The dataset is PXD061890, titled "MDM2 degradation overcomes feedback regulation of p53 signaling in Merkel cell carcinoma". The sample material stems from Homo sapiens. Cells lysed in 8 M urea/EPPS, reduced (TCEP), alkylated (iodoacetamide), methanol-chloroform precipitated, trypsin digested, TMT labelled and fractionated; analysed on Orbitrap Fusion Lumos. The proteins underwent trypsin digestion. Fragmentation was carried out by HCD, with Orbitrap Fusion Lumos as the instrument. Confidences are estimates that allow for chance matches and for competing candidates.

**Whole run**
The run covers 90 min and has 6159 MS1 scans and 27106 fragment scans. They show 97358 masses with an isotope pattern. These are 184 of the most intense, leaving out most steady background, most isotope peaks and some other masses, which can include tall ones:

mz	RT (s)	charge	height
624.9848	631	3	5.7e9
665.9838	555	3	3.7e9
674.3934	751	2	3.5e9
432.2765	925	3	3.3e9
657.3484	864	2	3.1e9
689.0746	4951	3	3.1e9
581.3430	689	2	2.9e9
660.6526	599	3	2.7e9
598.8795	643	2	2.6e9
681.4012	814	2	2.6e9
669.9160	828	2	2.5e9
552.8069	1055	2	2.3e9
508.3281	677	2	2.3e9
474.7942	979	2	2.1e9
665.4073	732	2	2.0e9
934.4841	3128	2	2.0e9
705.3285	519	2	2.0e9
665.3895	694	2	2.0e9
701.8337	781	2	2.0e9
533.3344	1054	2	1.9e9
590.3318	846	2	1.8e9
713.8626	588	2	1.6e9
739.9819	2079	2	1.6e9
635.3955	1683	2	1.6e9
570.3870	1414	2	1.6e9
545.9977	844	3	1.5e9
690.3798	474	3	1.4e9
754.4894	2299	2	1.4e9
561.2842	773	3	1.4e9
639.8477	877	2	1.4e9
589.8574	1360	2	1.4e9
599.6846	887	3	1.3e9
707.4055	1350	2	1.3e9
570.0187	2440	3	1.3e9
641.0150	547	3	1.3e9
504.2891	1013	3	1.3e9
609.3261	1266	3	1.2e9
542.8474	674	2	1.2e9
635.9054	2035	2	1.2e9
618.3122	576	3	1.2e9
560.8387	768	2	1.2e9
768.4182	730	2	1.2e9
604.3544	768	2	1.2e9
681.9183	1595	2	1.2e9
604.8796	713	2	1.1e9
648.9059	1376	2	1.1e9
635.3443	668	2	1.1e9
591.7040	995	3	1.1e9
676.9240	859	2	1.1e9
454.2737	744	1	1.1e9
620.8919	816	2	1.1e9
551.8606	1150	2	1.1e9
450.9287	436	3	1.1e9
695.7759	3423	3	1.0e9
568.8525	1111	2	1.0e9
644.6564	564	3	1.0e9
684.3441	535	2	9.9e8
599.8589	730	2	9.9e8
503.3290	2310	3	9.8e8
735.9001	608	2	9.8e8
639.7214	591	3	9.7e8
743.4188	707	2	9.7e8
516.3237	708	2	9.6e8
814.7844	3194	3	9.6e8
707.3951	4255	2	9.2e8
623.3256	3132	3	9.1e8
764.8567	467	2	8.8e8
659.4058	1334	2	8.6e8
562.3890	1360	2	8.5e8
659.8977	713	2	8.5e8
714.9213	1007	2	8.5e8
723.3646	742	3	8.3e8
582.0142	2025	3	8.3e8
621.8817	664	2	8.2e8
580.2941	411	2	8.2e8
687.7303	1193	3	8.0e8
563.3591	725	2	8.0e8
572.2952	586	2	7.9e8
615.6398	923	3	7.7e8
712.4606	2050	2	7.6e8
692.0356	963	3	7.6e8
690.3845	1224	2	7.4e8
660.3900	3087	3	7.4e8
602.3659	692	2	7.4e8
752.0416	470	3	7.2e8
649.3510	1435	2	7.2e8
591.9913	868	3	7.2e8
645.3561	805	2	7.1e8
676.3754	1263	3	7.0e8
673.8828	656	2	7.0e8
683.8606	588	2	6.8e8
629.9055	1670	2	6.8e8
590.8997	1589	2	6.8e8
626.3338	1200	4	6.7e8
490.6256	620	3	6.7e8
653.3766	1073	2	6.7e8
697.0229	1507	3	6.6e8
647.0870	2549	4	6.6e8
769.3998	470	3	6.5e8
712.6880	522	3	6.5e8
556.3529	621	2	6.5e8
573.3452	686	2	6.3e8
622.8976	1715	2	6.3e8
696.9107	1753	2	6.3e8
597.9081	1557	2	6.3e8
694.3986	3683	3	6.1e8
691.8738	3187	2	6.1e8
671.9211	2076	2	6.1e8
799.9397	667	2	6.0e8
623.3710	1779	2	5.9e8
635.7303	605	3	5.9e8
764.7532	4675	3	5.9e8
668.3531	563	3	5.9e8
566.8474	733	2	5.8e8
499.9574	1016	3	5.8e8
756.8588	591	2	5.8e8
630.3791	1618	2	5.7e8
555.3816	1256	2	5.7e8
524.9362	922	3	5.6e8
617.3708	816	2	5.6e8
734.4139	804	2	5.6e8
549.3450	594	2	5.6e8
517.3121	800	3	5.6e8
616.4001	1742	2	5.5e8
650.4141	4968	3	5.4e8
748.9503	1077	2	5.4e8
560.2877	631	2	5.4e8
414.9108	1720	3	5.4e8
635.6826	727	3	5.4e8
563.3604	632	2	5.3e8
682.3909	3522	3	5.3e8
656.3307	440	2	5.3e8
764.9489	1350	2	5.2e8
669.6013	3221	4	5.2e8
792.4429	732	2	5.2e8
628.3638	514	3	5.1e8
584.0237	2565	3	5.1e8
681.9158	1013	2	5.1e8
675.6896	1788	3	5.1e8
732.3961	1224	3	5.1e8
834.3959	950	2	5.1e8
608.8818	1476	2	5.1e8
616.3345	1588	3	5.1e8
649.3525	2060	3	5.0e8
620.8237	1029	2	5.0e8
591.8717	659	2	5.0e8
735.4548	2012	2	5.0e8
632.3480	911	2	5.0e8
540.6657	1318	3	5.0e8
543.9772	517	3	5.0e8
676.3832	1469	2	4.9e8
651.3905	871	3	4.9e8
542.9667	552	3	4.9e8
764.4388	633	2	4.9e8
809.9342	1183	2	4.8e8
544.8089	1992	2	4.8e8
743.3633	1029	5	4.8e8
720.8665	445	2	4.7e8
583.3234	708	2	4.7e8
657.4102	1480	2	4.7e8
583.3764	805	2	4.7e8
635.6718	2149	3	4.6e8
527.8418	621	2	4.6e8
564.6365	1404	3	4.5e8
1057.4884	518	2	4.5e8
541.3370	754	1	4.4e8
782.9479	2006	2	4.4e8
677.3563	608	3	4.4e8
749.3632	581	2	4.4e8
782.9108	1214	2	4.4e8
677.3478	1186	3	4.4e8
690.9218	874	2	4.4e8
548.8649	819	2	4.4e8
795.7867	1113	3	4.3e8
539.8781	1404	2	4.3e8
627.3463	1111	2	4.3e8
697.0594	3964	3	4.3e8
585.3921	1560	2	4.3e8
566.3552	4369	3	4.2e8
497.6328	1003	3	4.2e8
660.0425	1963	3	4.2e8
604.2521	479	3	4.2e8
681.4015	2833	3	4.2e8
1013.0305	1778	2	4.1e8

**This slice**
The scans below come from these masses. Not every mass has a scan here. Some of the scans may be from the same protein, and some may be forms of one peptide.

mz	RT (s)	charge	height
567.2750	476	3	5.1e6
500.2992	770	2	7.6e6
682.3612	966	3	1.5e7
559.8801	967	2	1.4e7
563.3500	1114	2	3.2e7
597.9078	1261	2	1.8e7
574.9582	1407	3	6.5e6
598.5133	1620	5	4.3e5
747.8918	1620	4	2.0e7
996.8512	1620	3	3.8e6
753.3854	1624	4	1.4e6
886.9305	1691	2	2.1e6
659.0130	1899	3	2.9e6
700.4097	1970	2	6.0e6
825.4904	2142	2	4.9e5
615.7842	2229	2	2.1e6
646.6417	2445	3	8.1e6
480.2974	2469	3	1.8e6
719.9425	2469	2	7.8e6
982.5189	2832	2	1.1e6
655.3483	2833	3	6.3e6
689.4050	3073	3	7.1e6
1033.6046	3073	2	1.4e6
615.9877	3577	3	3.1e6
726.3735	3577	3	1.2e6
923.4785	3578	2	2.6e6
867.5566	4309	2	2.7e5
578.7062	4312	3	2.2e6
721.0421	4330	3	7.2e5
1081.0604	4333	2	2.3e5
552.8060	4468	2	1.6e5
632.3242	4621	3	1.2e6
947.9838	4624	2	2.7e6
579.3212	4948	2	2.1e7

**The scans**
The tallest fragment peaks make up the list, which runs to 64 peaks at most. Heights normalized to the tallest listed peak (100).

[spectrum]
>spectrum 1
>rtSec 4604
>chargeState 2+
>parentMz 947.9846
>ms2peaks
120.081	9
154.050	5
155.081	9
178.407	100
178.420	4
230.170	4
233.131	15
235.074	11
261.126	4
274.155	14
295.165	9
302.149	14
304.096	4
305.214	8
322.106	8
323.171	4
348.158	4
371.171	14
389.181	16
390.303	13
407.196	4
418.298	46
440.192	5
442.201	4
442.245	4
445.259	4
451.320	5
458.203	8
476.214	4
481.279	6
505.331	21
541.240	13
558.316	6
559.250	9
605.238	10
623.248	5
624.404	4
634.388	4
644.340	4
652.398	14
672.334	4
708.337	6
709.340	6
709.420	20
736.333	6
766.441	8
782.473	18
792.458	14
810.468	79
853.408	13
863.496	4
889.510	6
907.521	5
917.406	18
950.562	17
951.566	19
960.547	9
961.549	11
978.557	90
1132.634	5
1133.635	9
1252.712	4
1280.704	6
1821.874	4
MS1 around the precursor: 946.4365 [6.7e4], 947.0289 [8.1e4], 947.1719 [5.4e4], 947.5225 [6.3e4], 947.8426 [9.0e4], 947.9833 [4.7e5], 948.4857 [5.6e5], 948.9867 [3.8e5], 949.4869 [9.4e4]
Assignment: (tmtpro)-ISFGTPAPGFSSM(ox)LY
Estimated probability: 99%
From: Helicase MOV-10 (MOV10, Q9HCE1)
Peak assignments: 120.081 = imm F, 155.081 = PG internal, 233.131 = M(ox)L-CO internal, 235.074 = SM(ox) internal, 261.126 = M(ox)L internal, 295.165 = y2, 302.149 = PGF internal, 304.096 = SSM(ox)-H2O internal, 305.214 = whole tag, 322.106 = SSM(ox) internal, 323.171 = PAPG internal, 348.158 = SM(ox)L internal, 389.181 = PGFS internal, 390.303 = a1, 418.298 = b1, 442.201 = y3, 476.214 = PGFSS internal, 505.331 = b2, 623.248 = PGFSSM(ox) internal, 624.404 = a3, 634.388 = b3-H2O, 652.398 = b3, 709.420 = b4, 782.473 = a5, 792.458 = b5-H2O, 810.468 = b5, 853.408 = y8-CH4SO, 889.510 = b6-H2O, 907.521 = b6, 917.406 = y8, 950.562 = a7, 951.566 = a7+i, 960.547 = b7-H2O, 961.549 = b7-H2O+i, 978.557 = b7, 1132.634 = b9

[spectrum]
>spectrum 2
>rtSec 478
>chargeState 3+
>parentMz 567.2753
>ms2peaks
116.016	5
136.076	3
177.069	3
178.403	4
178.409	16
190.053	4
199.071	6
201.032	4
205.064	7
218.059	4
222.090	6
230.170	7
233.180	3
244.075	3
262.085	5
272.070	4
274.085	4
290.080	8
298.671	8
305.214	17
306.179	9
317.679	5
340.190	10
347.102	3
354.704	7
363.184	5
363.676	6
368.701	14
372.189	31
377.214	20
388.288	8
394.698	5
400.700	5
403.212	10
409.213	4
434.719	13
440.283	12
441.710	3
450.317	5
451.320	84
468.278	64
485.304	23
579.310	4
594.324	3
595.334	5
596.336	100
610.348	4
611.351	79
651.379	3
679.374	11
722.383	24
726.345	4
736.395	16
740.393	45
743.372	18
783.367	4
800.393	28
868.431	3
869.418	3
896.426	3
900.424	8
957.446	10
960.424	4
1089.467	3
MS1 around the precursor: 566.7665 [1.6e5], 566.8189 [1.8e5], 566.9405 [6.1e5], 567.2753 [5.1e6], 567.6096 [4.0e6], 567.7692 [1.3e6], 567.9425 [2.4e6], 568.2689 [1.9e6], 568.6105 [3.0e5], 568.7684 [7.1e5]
Assignment: (tmtpro)-YQM(ox)GC(cam)EC(cam)K(tmtpro)
Estimated probability: 99%
From: Metalloproteinase inhibitor 2 (TIMP2, P16035)
Peak assignments: 136.076 = imm Y, 177.069 = M(ox)G-CO internal, 205.064 = M(ox)G internal, 218.059 = GC(cam) internal, 262.085 = C(cam)E-CO internal, 272.070 = C(cam)E-H2O internal, 290.080 = C(cam)E internal, 305.214 = whole tag, 306.179 = y2²⁺, 347.102 = GC(cam)E internal, 440.283 = a1, 441.710 = y4-H2O²⁺, 451.320 = y1, 468.278 = b1, 579.310 = b2-NH3, 594.324 = y2-NH3, 596.336 = b2, 611.351 = y2, 679.374 = b3-CH4SO, 722.383 = y3-H2O, 726.345 = b3-NH3, 736.395 = b4-CH4SO, 740.393 = y3, 743.372 = b3, 783.367 = b4-NH3, 800.393 = b4, 896.426 = b5-CH4SO, 900.424 = y4, 957.446 = y5, 960.424 = b5, 1089.467 = b6

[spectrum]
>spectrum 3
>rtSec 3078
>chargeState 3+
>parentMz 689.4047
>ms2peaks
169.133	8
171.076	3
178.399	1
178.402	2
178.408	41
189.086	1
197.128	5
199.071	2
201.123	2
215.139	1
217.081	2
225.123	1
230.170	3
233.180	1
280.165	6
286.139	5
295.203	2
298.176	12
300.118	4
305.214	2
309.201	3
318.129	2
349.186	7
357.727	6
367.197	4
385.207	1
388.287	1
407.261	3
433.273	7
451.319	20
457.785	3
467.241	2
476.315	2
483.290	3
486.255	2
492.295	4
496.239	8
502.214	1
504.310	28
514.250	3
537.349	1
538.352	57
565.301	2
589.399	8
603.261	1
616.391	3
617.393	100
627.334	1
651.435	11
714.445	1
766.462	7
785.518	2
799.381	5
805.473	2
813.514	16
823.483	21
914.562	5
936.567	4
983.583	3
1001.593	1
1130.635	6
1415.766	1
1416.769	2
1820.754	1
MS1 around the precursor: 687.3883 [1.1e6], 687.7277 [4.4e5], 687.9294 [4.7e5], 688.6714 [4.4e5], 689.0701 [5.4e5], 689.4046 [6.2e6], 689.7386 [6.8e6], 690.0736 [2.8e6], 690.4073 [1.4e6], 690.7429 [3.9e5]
Assignment: (tmtpro)-QAIPVTSELGDISK(tmtpro)
Estimated probability: 99%
From: Phospholipid-transporting ATPase ID (ATP8B2, P98198)
Peak assignments: 169.133 = PV-CO internal, 171.076 = TS-H2O internal, 189.086 = TS internal, 197.128 = PV internal, 199.071 = SE-H2O internal, 201.123 = VT internal, 217.081 = SE internal, 280.165 = PVT-H2O internal, 286.139 = LGD internal, 298.176 = PVT internal, 300.118 = TSE-H2O internal, 305.214 = whole tag, 318.129 = TSE internal, 385.207 = PVTS internal, 433.273 = b1, 451.319 = y1, 476.315 = a2, 504.310 = b2, 514.250 = PVTSE internal, 538.352 = y2, 589.399 = a3, 617.393 = b3, 627.334 = PVTSEL internal, 651.435 = y3, 714.445 = b4, 766.462 = y4, 785.518 = a5, 805.473 = y5-H2O, 813.514 = b5, 823.483 = y5, 914.562 = b6, 936.567 = y6, 983.583 = b7-H2O, 1001.593 = b7, 1130.635 = b8, 1415.766 = b11, 1416.769 = b11+i

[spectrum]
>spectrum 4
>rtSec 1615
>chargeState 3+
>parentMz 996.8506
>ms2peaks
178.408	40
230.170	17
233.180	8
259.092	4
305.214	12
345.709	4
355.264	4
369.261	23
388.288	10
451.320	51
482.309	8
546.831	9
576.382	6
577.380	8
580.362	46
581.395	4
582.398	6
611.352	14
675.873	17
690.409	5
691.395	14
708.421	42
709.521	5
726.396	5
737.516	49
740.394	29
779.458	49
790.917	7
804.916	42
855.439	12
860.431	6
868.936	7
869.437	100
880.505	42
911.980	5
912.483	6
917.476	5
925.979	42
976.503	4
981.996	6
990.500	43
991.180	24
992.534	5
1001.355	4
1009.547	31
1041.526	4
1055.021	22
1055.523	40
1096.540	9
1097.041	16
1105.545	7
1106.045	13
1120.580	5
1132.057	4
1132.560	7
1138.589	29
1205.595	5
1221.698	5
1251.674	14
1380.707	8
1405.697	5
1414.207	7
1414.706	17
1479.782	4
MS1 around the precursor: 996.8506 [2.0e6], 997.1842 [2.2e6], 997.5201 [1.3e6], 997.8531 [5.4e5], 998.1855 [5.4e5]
Assignment: (tmtpro)-K(tmtpro)PEEEEEEELEETAQEK(tmtpro)
Estimated probability: 99%
From: U3 small nucleolar RNA-interacting protein 2 (RRP9, O43818)
Peak assignments: 259.092 = EE internal, 305.214 = whole tag, 345.709 = y3-H2O²⁺, 369.261 = b1²⁺, 451.320 = y1, 482.309 = b3²⁺, 546.831 = b4²⁺, 580.362 = y2, 611.352 = b5²⁺, 675.873 = b6²⁺, 690.409 = y3-H2O, 691.395 = y3-NH3, 708.421 = y3, 709.521 = a1, 737.516 = b1, 740.394 = b7²⁺, 779.458 = y4, 804.916 = b8²⁺, 860.431 = b9-H2O²⁺, 869.437 = b9²⁺, 880.505 = y5, 925.979 = b10²⁺, 990.500 = b11²⁺, 991.180 = precursor-NH3³⁺, 1009.547 = y6, 1055.021 = b12²⁺, 1055.523 = b12²⁺+i, 1096.540 = b13-H2O²⁺, 1097.041 = b13-NH3²⁺, 1105.545 = b13²⁺, 1106.045 = b13²⁺+i, 1120.580 = y7-H2O, 1132.057 = b14-H2O²⁺, 1132.560 = b14-NH3²⁺, 1138.589 = y7, 1221.698 = b5, 1251.674 = y8, 1380.707 = y9, 1479.782 = b7

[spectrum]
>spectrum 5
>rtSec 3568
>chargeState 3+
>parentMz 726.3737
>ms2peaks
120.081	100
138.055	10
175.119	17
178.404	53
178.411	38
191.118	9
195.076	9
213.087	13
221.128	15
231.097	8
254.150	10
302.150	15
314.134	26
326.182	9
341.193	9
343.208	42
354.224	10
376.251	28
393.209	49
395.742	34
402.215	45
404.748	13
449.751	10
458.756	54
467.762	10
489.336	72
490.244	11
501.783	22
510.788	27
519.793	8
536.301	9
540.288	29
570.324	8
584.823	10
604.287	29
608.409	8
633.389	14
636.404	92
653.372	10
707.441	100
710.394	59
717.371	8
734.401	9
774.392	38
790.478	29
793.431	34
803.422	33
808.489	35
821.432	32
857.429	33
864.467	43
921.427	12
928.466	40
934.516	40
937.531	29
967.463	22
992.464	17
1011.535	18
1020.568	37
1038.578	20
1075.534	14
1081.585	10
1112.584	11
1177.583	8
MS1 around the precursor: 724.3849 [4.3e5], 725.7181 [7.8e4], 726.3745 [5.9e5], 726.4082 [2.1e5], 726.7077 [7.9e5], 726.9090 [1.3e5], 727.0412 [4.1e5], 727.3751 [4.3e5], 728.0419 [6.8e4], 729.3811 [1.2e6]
Assignment: (tmtpro)-ALFATETFAM(ox)GINM(ox)PAR
Estimated probability: 99%
From: Exosome RNA helicase MTR4 (MTREX, P42285)
Peak assignments: 120.081 = imm F, 175.119 = y1, 213.087 = TE-H2O internal, 231.097 = TE internal, 326.182 = y3-NH3, 343.208 = y3, 376.251 = b1, 489.336 = b2, 490.244 = y4, 540.288 = y5-CH4SO, 604.287 = y5, 608.409 = a3, 636.404 = b3, 653.372 = y6-CH4SO, 707.441 = b4, 710.394 = y7-CH4SO, 717.371 = y6, 774.392 = y7, 790.478 = b5-H2O, 808.489 = b5, 857.429 = y8-CH4SO, 921.427 = y8, 928.466 = y9-CH4SO, 937.531 = b6, 992.464 = y9, 1020.568 = b7-H2O, 1038.578 = b7, 1075.534 = y10-CH4SO

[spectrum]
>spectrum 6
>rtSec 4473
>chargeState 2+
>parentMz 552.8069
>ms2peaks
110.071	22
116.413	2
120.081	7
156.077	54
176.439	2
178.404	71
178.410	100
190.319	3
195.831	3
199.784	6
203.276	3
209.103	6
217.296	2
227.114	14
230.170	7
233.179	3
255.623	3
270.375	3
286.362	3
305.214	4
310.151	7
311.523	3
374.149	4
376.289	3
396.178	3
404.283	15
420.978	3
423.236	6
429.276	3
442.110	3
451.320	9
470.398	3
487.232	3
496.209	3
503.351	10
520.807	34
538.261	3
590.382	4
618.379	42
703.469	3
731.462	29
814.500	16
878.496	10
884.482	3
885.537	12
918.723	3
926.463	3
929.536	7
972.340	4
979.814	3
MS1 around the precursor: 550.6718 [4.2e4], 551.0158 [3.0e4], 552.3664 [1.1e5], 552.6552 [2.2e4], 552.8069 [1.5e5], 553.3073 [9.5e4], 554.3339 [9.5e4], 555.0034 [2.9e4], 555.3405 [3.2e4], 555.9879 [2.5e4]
Assignment: not identified

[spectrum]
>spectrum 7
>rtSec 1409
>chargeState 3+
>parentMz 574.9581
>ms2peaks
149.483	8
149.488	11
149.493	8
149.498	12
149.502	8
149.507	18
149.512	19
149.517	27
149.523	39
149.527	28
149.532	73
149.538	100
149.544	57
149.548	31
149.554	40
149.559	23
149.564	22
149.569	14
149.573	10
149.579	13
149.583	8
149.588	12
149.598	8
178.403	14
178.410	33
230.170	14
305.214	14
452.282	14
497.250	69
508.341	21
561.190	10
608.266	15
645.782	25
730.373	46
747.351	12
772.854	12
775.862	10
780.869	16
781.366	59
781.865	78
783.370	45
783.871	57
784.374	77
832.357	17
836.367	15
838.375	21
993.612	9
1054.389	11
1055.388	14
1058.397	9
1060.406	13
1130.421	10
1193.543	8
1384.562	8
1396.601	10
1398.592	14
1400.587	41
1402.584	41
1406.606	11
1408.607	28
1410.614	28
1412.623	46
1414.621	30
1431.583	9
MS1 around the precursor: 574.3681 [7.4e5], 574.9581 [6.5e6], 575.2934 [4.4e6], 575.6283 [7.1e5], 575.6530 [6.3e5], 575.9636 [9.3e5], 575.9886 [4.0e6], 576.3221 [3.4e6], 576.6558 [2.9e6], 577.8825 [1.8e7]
Assignment: unidentified

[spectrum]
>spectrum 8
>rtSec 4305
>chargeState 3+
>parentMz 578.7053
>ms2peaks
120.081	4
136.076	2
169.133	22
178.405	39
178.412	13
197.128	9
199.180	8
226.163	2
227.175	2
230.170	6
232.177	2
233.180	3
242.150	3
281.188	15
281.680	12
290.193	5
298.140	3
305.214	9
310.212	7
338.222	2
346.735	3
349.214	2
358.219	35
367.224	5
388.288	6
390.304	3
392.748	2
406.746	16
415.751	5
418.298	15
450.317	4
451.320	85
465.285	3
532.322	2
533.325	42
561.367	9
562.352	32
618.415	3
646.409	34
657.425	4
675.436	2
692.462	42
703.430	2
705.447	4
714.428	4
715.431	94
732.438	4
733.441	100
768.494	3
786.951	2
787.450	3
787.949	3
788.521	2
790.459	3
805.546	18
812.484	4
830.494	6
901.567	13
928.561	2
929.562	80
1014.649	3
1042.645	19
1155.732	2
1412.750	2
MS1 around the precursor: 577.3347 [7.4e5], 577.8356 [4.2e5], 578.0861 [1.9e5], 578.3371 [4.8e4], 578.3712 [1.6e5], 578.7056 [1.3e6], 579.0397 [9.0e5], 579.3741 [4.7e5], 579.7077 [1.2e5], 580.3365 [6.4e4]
Assignment: (tmtpro)-IDISPVLLQK(tmtpro)
Estimated probability: 99%
From: Double-strand break repair protein MRE11 (MRE11, P49959)
Peak assignments: 169.133 = PV-CO internal, 197.128 = PV internal, 199.180 = LL-CO internal, 226.163 = y1²⁺, 227.175 = LL internal, 242.150 = LQ internal, 281.680 = y2-NH3²⁺, 290.193 = y2²⁺, 305.214 = whole tag, 310.212 = PVL internal, 338.222 = y3-NH3²⁺, 346.735 = y3²⁺, 390.304 = a1, 418.298 = b1, 451.320 = y1, 533.325 = b2, 561.367 = y2-H2O, 562.352 = y2-NH3, 618.415 = a3, 646.409 = b3, 675.436 = y3-NH3, 692.462 = y3, 705.447 = a4, 715.431 = b4-H2O, 733.441 = b4, 788.521 = y4-NH3, 805.546 = y4, 812.484 = b5-H2O, 830.494 = b5, 901.567 = a6, 929.562 = b6, 1014.649 = a7, 1042.645 = b7, 1155.732 = b8

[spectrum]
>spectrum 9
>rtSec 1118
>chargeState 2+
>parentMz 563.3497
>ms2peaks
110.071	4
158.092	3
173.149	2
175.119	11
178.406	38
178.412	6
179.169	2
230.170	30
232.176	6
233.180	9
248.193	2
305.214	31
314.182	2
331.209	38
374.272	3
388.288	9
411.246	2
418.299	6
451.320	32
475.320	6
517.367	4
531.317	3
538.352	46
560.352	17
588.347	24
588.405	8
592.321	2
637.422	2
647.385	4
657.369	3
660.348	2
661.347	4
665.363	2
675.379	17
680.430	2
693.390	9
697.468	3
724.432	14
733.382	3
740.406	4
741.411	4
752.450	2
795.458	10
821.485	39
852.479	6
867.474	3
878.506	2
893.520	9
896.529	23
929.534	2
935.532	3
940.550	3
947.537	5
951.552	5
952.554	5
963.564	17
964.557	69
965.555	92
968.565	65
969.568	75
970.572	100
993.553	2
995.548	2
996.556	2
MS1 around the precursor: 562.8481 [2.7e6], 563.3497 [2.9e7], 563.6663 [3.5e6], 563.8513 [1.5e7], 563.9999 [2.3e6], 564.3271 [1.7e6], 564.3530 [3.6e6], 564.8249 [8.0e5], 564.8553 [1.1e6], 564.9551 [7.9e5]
Assignment: unknown

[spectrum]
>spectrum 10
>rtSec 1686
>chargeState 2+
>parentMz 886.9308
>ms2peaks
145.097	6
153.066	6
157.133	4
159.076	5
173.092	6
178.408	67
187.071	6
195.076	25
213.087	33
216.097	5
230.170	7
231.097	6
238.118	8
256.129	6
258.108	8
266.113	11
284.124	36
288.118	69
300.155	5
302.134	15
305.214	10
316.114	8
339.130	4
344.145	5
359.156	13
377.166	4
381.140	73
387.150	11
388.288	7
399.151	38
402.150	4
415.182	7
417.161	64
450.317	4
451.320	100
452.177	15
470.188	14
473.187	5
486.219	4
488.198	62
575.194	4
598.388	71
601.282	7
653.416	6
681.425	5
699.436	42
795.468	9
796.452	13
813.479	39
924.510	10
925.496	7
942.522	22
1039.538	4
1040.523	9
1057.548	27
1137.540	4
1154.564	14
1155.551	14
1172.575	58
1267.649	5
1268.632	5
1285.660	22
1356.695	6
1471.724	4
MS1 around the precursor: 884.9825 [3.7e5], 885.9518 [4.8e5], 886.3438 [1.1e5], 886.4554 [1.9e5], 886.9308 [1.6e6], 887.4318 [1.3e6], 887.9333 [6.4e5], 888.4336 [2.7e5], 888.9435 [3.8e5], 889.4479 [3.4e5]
Assignment: (ac)-STADALDDENTFK(tmtpro)
Estimated probability: 99%
From: Double-strand break repair protein MRE11 (MRE11, P49959)
Peak assignments: 145.097 = TA-CO internal, 159.076 = AD-CO internal, 173.092 = TA internal, 187.071 = AD internal, 213.087 = b2-H2O, 216.097 = NT internal, 231.097 = b2, 258.108 = ADA internal, 284.124 = b3-H2O, 288.118 = TAD internal, 300.155 = DAL internal, 302.134 = b3, 305.214 = whole tag, 344.145 = LDD internal, 359.156 = TADA internal, 399.151 = b4-H2O, 415.182 = DALD internal, 417.161 = b4, 451.320 = y1, 470.188 = b5-H2O, 473.187 = LDDE internal, 488.198 = b5, 598.388 = y2, 601.282 = b6, 681.425 = y3-H2O, 699.436 = y3, 795.468 = y4-H2O, 796.452 = y4-NH3, 813.479 = y4, 924.510 = y5-H2O, 925.496 = y5-NH3, 942.522 = y5, 1039.538 = y6-H2O, 1040.523 = y6-NH3, 1057.548 = y6, 1154.564 = y7-H2O, 1155.551 = y7-NH3, 1172.575 = y7, 1267.649 = y8-H2O, 1268.632 = y8-NH3, 1285.660 = y8, 1356.695 = y9, 1471.724 = y10

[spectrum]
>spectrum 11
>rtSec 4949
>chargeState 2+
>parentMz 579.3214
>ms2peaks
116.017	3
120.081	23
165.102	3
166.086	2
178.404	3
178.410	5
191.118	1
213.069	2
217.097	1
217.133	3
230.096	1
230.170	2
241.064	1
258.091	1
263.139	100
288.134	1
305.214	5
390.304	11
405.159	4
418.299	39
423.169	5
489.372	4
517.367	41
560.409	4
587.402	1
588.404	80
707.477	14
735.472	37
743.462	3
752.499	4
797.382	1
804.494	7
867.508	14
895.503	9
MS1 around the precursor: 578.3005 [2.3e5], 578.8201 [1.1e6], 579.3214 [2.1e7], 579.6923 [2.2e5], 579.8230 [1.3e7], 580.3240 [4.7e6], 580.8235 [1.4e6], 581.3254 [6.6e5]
Assignment: (tmtpro)-LVAFC(cam)PF
Estimated probability: 99%
From: Nucleolar protein 56 (NOP56, O00567)
Peak assignments: 120.081 = imm F, 166.086 = y1, 230.096 = C(cam)P-CO internal, 258.091 = C(cam)P internal, 263.139 = y2, 305.214 = whole tag, 390.304 = a1, 405.159 = y3-H2O, 418.299 = b1, 423.169 = y3, 489.372 = a2, 517.367 = b2, 560.409 = a3, 588.404 = b3, 707.477 = a4, 735.472 = b4, 867.508 = a5, 895.503 = b5

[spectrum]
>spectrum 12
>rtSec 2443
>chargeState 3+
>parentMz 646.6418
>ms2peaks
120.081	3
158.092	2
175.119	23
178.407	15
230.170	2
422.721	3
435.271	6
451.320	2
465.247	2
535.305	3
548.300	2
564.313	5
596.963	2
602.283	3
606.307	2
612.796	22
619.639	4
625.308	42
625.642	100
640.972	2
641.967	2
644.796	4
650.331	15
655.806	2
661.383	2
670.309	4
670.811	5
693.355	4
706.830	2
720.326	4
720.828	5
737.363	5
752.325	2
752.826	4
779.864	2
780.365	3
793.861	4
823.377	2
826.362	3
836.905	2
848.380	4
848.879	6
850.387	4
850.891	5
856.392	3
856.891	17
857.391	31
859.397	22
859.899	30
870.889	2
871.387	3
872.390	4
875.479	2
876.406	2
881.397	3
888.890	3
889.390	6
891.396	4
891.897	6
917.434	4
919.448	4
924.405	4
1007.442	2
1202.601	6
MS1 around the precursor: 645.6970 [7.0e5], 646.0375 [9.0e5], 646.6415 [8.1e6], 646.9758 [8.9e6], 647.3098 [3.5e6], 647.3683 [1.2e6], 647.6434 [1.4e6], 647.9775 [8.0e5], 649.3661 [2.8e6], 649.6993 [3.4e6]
Assignment: no peptide assigned

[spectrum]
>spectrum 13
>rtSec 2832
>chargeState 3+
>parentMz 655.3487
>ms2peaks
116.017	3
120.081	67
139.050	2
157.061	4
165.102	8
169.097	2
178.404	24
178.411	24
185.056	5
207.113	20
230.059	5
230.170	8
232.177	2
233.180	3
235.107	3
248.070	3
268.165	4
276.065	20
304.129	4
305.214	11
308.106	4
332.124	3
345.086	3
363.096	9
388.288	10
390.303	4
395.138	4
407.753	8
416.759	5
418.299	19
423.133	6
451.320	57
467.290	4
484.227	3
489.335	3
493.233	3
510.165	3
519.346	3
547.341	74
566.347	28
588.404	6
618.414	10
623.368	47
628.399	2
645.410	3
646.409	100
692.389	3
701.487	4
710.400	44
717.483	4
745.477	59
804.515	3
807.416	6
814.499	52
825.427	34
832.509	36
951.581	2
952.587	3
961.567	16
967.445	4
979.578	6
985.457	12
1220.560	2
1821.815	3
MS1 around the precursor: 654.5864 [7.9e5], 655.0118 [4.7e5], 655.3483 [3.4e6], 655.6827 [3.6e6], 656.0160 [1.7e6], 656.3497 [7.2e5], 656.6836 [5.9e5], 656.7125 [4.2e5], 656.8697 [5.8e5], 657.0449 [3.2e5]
Assignment: (tmtpro)-LEVVSFC(cam)DSGDK(tmtpro)
Estimated probability: 99%
From: ATPase family AAA domain-containing protein 2B (ATAD2B, Q9ULI0)
Peak assignments: 120.081 = imm F, 207.113 = SF-CO internal, 235.107 = SF internal, 248.070 = C(cam)D-CO internal, 276.065 = C(cam)D internal, 305.214 = whole tag, 308.106 = FC(cam) internal, 345.086 = C(cam)DS-H2O internal, 363.096 = C(cam)DS internal, 390.303 = a1, 395.138 = SFC(cam) internal, 418.299 = b1, 423.133 = FC(cam)D internal, 451.320 = y1, 484.227 = y6-H2O²⁺, 493.233 = y6²⁺, 510.165 = SFC(cam)D internal, 519.346 = a2, 547.341 = b2, 566.347 = y2, 618.414 = a3, 623.368 = y3, 628.399 = b3-H2O, 646.409 = b3, 692.389 = y4-H2O, 710.400 = y4, 717.483 = a4, 745.477 = b4, 804.515 = a5, 807.416 = y5-H2O, 814.499 = b5-H2O, 825.427 = y5, 832.509 = b5, 951.581 = a6, 961.567 = b6-H2O, 967.445 = y6-H2O, 979.578 = b6, 985.457 = y6

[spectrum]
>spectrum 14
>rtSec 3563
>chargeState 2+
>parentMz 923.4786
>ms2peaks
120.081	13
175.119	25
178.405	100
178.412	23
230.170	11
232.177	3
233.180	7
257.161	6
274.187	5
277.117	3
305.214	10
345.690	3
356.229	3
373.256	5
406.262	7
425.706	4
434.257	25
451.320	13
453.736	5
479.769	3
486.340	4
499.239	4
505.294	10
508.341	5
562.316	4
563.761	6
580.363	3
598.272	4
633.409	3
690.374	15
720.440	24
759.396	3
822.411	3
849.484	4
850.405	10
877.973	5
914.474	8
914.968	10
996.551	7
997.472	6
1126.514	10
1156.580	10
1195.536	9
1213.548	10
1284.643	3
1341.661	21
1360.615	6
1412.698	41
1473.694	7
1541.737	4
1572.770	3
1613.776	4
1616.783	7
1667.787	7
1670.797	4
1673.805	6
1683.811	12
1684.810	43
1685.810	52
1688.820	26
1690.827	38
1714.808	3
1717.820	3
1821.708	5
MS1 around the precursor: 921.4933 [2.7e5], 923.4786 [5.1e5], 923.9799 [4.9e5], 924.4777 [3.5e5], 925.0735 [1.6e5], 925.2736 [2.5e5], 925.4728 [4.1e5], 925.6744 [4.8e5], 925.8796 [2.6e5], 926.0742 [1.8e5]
Assignment: (tmtpro)-EAGQC(cam)FESFLVVR
Estimated probability: 99%
From: Helicase MOV-10 (MOV10, Q9HCE1)
Peak assignments: 120.081 = imm F, 175.119 = y1, 257.161 = y2-NH3, 274.187 = y2, 277.117 = FE internal, 305.214 = whole tag, 356.229 = y3-NH3, 373.256 = y3, 406.262 = a1, 434.257 = b1, 486.340 = y4, 505.294 = b2, 562.316 = b3, 633.409 = y5, 690.374 = b4, 720.440 = y6, 822.411 = a5, 849.484 = y7, 850.405 = b5, 914.474 = precursor-H2O²⁺, 914.968 = precursor-NH3²⁺, 996.551 = y8, 997.472 = b6, 1126.514 = b7, 1156.580 = y9, 1195.536 = b8-H2O, 1213.548 = b8, 1284.643 = y10, 1341.661 = y11, 1360.615 = b9, 1412.698 = y12, 1473.694 = b10, 1572.770 = b11

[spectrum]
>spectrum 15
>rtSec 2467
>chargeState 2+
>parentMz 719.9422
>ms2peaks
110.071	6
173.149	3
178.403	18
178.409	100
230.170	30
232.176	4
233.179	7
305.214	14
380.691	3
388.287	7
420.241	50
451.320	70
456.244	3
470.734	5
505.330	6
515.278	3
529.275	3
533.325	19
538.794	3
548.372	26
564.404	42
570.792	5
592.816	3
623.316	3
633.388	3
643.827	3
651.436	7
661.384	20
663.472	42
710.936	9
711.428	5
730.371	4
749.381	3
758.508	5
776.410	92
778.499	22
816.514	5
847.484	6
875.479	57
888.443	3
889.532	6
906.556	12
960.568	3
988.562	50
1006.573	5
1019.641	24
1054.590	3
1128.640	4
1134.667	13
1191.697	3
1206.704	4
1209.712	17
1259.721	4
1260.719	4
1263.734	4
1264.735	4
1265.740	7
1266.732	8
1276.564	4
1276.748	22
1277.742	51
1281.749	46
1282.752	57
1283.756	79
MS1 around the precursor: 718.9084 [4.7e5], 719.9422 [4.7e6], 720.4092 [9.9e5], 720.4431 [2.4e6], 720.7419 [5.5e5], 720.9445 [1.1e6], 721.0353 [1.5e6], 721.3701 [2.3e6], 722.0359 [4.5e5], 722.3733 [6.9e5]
Assignment: (tmtpro)-DLQDVLK(tmtpro)
Estimated probability: 85%
Lower-ranked matches: (tmtpro)-DLQDVIK(tmtpro) 10%
These differ only by I and L, which have the same mass.
From: Dual specificity protein kinase TTK (TTK, P33981) (or a close relative)
Peak assignments under the best match: 305.214 = whole tag, 420.241 = b1, 451.320 = y1, 456.244 = LQDV internal, 505.330 = a2, 533.325 = b2, 564.404 = y2, 633.388 = a3, 661.384 = b3, 663.472 = y3, 710.936 = precursor-H2O²⁺, 711.428 = precursor-NH3²⁺, 776.410 = b4, 778.499 = y4, 847.484 = a5, 875.479 = b5, 889.532 = y5-NH3, 906.556 = y5, 960.568 = a6, 988.562 = b6, 1019.641 = y6

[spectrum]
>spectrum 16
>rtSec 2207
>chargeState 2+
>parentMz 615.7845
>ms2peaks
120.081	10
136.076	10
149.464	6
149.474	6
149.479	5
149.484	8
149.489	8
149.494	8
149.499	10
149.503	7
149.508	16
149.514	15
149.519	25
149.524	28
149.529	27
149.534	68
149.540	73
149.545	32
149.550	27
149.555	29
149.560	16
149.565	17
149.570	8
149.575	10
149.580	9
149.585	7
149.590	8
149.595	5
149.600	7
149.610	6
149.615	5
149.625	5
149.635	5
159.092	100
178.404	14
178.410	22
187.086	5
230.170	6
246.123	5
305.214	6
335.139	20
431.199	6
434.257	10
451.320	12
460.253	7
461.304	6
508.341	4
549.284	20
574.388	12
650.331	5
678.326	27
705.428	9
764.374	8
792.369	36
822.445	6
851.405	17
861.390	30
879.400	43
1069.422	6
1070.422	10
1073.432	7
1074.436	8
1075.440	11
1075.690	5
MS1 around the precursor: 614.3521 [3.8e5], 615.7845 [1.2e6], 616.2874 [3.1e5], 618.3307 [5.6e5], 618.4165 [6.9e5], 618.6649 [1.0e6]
Assignment: (tmtpro)-EDENSWF
Estimated probability: 90%
From: Double-strand break repair protein MRE11 (MRE11, P49959)
Peak assignments: 120.081 = imm F, 159.092 = imm W, 305.214 = whole tag, 434.257 = b1, 549.284 = b2, 650.331 = a3, 678.326 = b3, 764.374 = a4, 792.369 = b4, 851.405 = a5, 861.390 = b5-H2O, 879.400 = b5

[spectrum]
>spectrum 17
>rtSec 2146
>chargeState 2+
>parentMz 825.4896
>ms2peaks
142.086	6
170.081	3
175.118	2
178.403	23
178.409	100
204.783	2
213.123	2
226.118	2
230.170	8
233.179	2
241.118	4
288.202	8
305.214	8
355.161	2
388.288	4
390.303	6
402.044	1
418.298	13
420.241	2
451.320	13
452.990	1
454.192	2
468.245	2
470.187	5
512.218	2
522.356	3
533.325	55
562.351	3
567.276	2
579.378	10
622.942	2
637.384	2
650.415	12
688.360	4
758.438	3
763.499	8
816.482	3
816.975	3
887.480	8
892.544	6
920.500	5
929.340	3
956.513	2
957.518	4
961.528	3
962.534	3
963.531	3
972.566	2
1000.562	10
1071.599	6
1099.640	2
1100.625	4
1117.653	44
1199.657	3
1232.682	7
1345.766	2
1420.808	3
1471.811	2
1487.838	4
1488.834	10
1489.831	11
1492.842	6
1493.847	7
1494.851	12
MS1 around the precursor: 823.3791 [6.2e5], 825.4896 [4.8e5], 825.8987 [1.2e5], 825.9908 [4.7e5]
Assignment: (tmtpro)-LDPQELAQK(tmtpro)
Estimated probability: 99%
From: Tetratricopeptide repeat protein 28 (TTC28, Q96AY4)
Peak assignments: 226.118 = PQ internal, 305.214 = whole tag, 355.161 = PQE internal, 390.303 = a1, 418.298 = b1, 451.320 = y1, 468.245 = PQEL internal, 470.187 = DPQE internal, 533.325 = b2, 562.351 = y2-NH3, 579.378 = y2, 650.415 = y3, 758.438 = b4, 763.499 = y4, 816.482 = precursor-H2O²⁺, 816.975 = precursor-NH3²⁺, 887.480 = b5, 892.544 = y5, 972.566 = a6, 1000.562 = b6, 1071.599 = b7, 1099.640 = y7-H2O, 1100.625 = y7-NH3, 1117.653 = y7, 1199.657 = b8, 1232.682 = y8

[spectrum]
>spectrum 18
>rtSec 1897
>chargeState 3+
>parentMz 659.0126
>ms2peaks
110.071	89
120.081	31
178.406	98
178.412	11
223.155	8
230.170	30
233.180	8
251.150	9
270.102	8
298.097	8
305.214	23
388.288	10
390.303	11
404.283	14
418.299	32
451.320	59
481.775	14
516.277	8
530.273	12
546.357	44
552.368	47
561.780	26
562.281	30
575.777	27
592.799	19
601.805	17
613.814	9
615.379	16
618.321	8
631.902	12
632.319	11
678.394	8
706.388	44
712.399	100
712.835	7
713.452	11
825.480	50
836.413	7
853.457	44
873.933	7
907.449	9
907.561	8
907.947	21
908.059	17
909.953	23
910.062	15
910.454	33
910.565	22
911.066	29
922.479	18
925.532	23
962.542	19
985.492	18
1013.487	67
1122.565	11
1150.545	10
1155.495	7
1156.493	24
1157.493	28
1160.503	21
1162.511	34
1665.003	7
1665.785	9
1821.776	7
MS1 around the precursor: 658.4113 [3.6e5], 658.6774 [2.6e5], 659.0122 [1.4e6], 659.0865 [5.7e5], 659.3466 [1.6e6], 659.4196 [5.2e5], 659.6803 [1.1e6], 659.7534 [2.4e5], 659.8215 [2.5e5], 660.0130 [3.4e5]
Assignment: (tmtpro)-LQC(cam)FC(cam)HLC(cam)TK(tmtpro)
Estimated probability: 99%
From: TGF-beta receptor type-1 (TGFBR1, P36897)
Peak assignments: 110.071 = imm H, 120.081 = imm F, 223.155 = HL-CO internal, 251.150 = HL internal, 270.102 = C(cam)H-CO internal, 298.097 = C(cam)H internal, 305.214 = whole tag, 390.303 = a1, 418.299 = b1, 451.320 = y1, 481.775 = y5²⁺, 546.357 = b2, 552.368 = y2, 575.777 = b6²⁺, 632.319 = b7²⁺, 678.394 = a3, 706.388 = b3, 712.399 = y3, 825.480 = y4, 853.457 = b4, 962.542 = y5, 985.492 = a5, 1013.487 = b5, 1122.565 = y6, 1150.545 = b6

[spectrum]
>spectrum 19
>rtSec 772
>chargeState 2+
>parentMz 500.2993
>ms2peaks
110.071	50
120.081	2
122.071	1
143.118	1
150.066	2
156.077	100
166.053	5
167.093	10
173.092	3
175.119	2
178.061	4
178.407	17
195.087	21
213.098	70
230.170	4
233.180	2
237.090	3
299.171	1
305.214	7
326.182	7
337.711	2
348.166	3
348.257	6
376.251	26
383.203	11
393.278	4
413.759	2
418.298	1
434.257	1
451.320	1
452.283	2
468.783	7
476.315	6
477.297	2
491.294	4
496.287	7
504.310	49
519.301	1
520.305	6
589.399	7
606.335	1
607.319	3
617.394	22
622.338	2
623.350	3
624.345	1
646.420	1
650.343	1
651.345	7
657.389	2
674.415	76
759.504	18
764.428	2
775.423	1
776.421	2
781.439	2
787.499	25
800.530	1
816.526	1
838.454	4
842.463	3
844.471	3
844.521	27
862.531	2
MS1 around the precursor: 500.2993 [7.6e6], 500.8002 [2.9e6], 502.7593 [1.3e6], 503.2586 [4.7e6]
Assignment: (tmtpro)-AQLGLGH
Estimated probability: 99%
From: Nucleolar protein 56 (NOP56, O00567)
Peak assignments: 110.071 = imm H, 156.077 = y1, 195.087 = y2-H2O, 213.098 = y2, 299.171 = QLG internal, 305.214 = whole tag, 326.182 = y3, 348.257 = a1, 376.251 = b1, 383.203 = y4, 476.315 = a2, 491.294 = precursor-H2O²⁺, 496.287 = y5, 504.310 = b2, 589.399 = a3, 607.319 = y6-NH3, 617.394 = b3, 624.345 = y6, 646.420 = a4, 657.389 = b4-NH3, 674.415 = b4, 759.504 = a5, 787.499 = b5, 816.526 = a6, 844.521 = b6

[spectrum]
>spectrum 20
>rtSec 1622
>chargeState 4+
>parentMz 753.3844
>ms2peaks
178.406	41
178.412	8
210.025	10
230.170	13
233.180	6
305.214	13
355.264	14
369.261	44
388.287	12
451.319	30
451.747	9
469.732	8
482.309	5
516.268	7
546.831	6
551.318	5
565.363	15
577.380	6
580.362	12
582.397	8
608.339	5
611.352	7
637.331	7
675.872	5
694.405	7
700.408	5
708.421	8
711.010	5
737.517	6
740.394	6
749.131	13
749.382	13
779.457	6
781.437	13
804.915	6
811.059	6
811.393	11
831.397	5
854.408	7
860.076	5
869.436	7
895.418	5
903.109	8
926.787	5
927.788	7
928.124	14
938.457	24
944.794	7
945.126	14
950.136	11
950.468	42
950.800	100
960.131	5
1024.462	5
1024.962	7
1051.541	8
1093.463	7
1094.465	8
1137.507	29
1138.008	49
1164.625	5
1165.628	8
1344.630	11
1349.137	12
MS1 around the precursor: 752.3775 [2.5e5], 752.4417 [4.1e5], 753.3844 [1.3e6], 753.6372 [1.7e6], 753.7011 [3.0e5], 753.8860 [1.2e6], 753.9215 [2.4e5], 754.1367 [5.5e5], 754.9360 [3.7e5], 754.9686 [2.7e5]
Compared with scan 4, this peptide measures about 21.98 Da heavier. The peaks in common include that scan's b6²⁺, b7²⁺, b8²⁺, b9²⁺, y1, y2, y3 and y4.
Assignment: (tmtpro)-K(tmtpro)PEEEEEEELEETAQEK(tmtpro) and a sodium ion in place of a proton (+21.982 Da), position not fixed by the fragments
Estimated probability: 90%
From: U3 small nucleolar RNA-interacting protein 2 (RRP9, O43818)
Peak assignments: 305.214 = whole tag, 369.261 = b1²⁺, 451.319 = y1, 482.309 = b3²⁺, 516.268 = y6²⁺, 546.831 = b4²⁺, 580.362 = y2, 611.352 = b5²⁺, 637.331 = y8²⁺, 675.872 = b6²⁺, 708.421 = y3, 737.517 = b1, 740.394 = b7²⁺, 749.131 = precursor-NH3⁴⁺, 749.382 = precursor-NH3⁴⁺+i, 779.457 = y4, 804.915 = b8²⁺, 869.436 = b9²⁺, 895.418 = y12²⁺, 1024.462 = y14²⁺, 1024.962 = y14²⁺+i, 1137.507 = y16²⁺, 1138.008 = y16²⁺+i

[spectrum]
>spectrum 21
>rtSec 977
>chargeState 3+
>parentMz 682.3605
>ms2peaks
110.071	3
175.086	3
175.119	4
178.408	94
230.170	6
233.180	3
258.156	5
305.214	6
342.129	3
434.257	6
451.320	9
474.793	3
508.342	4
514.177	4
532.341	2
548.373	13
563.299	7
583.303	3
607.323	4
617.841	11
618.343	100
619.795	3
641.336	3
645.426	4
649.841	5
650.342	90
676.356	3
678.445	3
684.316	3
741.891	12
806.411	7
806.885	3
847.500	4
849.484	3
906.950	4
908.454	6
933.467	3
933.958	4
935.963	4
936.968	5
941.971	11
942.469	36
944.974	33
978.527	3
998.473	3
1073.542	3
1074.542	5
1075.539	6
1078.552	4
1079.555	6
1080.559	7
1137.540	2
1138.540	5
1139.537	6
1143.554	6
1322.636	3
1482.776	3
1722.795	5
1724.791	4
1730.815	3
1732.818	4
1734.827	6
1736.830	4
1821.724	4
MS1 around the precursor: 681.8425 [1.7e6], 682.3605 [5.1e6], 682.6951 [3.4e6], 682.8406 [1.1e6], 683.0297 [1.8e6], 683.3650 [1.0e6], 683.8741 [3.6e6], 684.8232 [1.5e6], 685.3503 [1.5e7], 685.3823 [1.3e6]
Assignment: (tmtpro)-EEPVSSGPEEAVGK(tmtpro) and a sodium ion in place of a proton (+21.982 Da), position not fixed by the fragments
Estimated probability: 40%
From: Nucleolar protein 56 (NOP56, O00567), if the peptide is right
Peak assignments: 305.214 = whole tag, 434.257 = b1, 451.320 = y1, 508.342 = y2, 563.299 = b2, 676.356 = precursor-H2O³⁺, 678.445 = y4, 741.891 = y12²⁺, 806.411 = y13²⁺, 1482.776 = y12

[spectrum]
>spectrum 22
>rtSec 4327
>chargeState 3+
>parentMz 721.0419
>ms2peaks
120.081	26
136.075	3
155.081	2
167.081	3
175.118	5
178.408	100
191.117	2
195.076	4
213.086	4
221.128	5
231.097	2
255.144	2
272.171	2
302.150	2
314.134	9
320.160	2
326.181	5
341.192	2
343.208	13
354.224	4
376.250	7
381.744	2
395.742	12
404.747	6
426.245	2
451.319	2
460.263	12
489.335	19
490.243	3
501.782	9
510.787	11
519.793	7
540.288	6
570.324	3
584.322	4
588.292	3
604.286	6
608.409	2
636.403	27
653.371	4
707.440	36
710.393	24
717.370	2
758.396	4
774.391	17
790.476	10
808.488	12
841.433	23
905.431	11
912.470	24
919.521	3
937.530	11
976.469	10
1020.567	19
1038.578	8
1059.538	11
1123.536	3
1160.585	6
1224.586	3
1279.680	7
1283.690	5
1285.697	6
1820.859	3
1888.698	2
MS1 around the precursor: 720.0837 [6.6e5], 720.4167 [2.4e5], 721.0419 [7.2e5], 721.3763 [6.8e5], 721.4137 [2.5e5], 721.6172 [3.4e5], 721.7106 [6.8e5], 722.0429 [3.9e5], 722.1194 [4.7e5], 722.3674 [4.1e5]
Compared with scan 5, the neutral mass is about 16.00 Da lighter. Recurring here: that scan's b6, b7, y1, y3, y4, y5, y6 and y7. Shifted by that mass: that scan's y8 to 905.431, y9 to 976.469.
Assignment: (tmtpro)-ALFATETFAMGINM(ox)PAR
Estimated probability: 98%
From: Exosome RNA helicase MTR4 (MTREX, P42285)
Peak assignments: 120.081 = imm F, 175.118 = y1, 213.086 = TE-H2O internal, 231.097 = TE internal, 302.150 = FAT-H2O internal, 320.160 = FAT internal, 326.181 = y3-NH3, 343.208 = y3, 376.250 = b1, 426.245 = y4-CH4SO, 489.335 = b2, 490.243 = y4, 540.288 = y5-CH4SO, 604.286 = y5, 608.409 = a3, 636.403 = b3, 653.371 = y6-CH4SO, 707.440 = b4, 710.393 = y7-CH4SO, 717.370 = y6, 774.391 = y7, 790.476 = b5-H2O, 808.488 = b5, 841.433 = y8-CH4SO, 905.431 = y8, 912.470 = y9-CH4SO, 919.521 = b6-H2O, 937.530 = b6, 976.469 = y9, 1020.567 = b7-H2O, 1038.578 = b7, 1059.538 = y10-CH4SO, 1123.536 = y10, 1160.585 = y11-CH4SO, 1224.586 = y11

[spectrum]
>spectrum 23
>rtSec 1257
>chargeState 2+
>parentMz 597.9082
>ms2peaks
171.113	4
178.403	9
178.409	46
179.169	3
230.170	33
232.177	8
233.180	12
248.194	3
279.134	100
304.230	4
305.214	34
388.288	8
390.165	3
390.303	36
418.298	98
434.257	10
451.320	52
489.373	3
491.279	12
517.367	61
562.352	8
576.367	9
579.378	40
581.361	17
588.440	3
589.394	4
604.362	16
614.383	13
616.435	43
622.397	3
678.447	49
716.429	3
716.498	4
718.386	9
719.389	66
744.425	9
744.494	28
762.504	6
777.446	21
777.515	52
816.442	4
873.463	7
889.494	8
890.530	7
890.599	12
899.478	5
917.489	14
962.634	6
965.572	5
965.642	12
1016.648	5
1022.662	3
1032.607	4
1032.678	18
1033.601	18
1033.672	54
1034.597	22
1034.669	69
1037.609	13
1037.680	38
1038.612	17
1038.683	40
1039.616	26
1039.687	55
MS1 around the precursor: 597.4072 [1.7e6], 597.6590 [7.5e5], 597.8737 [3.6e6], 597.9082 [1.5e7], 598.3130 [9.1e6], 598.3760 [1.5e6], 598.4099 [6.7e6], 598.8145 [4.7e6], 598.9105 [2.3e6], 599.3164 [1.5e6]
Assignment: none found

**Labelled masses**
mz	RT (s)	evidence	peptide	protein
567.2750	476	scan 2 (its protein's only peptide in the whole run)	(tmtpro)-YQM(ox)GC(cam)EC(cam)K(tmtpro)	TIMP2 (rests on one peptide)
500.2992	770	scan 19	(tmtpro)-AQLGLGH	NOP56
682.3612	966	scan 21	(tmtpro)-EEPVSSGPEEAVGK(tmtpro) + a sodium ion in place of a proton (+21.982 Da) (site open) (only a guess)	NOP56, if the peptide is right
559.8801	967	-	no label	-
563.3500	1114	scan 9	no label	-
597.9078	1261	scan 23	no label	-
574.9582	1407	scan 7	no label	-
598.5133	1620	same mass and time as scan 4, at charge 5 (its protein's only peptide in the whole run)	(tmtpro)-K(tmtpro)PEEEEEEELEETAQEK(tmtpro)	RRP9 (rests on one peptide)
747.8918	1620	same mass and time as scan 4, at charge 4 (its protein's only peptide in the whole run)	(tmtpro)-K(tmtpro)PEEEEEEELEETAQEK(tmtpro)	RRP9 (rests on one peptide)
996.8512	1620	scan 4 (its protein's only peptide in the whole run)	(tmtpro)-K(tmtpro)PEEEEEEELEETAQEK(tmtpro)	RRP9 (rests on one peptide)
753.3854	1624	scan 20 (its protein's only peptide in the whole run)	(tmtpro)-K(tmtpro)PEEEEEEELEETAQEK(tmtpro) plus a sodium ion in place of a proton (+21.982 Da), site not determined	RRP9 (rests on one peptide)
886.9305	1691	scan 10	(ac)-STADALDDENTFK(tmtpro)	MRE11
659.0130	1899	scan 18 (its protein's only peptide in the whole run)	(tmtpro)-LQC(cam)FC(cam)HLC(cam)TK(tmtpro)	TGFBR1 (rests on one peptide)
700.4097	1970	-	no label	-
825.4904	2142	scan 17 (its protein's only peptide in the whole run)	(tmtpro)-LDPQELAQK(tmtpro)	TTC28 (rests on one peptide)
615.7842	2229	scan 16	(tmtpro)-EDENSWF	MRE11
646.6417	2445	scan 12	no label	-
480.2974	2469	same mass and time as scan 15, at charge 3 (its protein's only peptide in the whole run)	(tmtpro)-DLQDVLK(tmtpro)	TTK (or a close relative) (rests on one peptide)
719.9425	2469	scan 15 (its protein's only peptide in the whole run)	(tmtpro)-DLQDVLK(tmtpro)	TTK (or a close relative) (rests on one peptide)
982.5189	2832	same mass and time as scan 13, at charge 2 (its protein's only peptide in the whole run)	(tmtpro)-LEVVSFC(cam)DSGDK(tmtpro)	ATAD2B (rests on one peptide)
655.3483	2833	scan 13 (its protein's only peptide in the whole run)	(tmtpro)-LEVVSFC(cam)DSGDK(tmtpro)	ATAD2B (rests on one peptide)
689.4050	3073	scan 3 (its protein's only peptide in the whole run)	(tmtpro)-QAIPVTSELGDISK(tmtpro)	ATP8B2 (rests on one peptide)
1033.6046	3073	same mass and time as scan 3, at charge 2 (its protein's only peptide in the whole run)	(tmtpro)-QAIPVTSELGDISK(tmtpro)	ATP8B2 (rests on one peptide)
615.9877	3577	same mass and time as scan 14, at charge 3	(tmtpro)-EAGQC(cam)FESFLVVR	MOV10
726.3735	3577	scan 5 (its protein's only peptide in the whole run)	(tmtpro)-ALFATETFAM(ox)GINM(ox)PAR	MTREX (rests on one peptide)
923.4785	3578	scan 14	(tmtpro)-EAGQC(cam)FESFLVVR	MOV10
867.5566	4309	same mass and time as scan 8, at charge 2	(tmtpro)-IDISPVLLQK(tmtpro)	MRE11
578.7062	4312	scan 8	(tmtpro)-IDISPVLLQK(tmtpro)	MRE11
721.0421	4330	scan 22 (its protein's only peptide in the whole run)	(tmtpro)-ALFATETFAMGINM(ox)PAR	MTREX (rests on one peptide)
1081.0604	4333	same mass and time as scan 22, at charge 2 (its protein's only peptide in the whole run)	(tmtpro)-ALFATETFAMGINM(ox)PAR	MTREX (rests on one peptide)
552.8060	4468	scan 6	no label	-
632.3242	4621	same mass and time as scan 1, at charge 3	(tmtpro)-ISFGTPAPGFSSM(ox)LY	MOV10
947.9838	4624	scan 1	(tmtpro)-ISFGTPAPGFSSM(ox)LY	MOV10
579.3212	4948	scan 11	(tmtpro)-LVAFC(cam)PF	NOP56

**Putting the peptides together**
- Scans 1 and 14: 2 peptides of Helicase MOV-10 (MOV10, Q9HCE1). These scans cover residues 12-24 and 45-59 of its 1003 residues.
- Scans 8, 10 and 16: 3 peptides of Double-strand break repair protein MRE11 (MRE11, P49959). These scans cover residues 2-14, 162-171 and 205-211 of its 708 residues.
- Scans 11 and 19: 2 peptides of Nucleolar protein 56 (NOP56, O00567). These scans cover residues 48-54 and 144-150 of its 594 residues. Scan 21 may belong here too.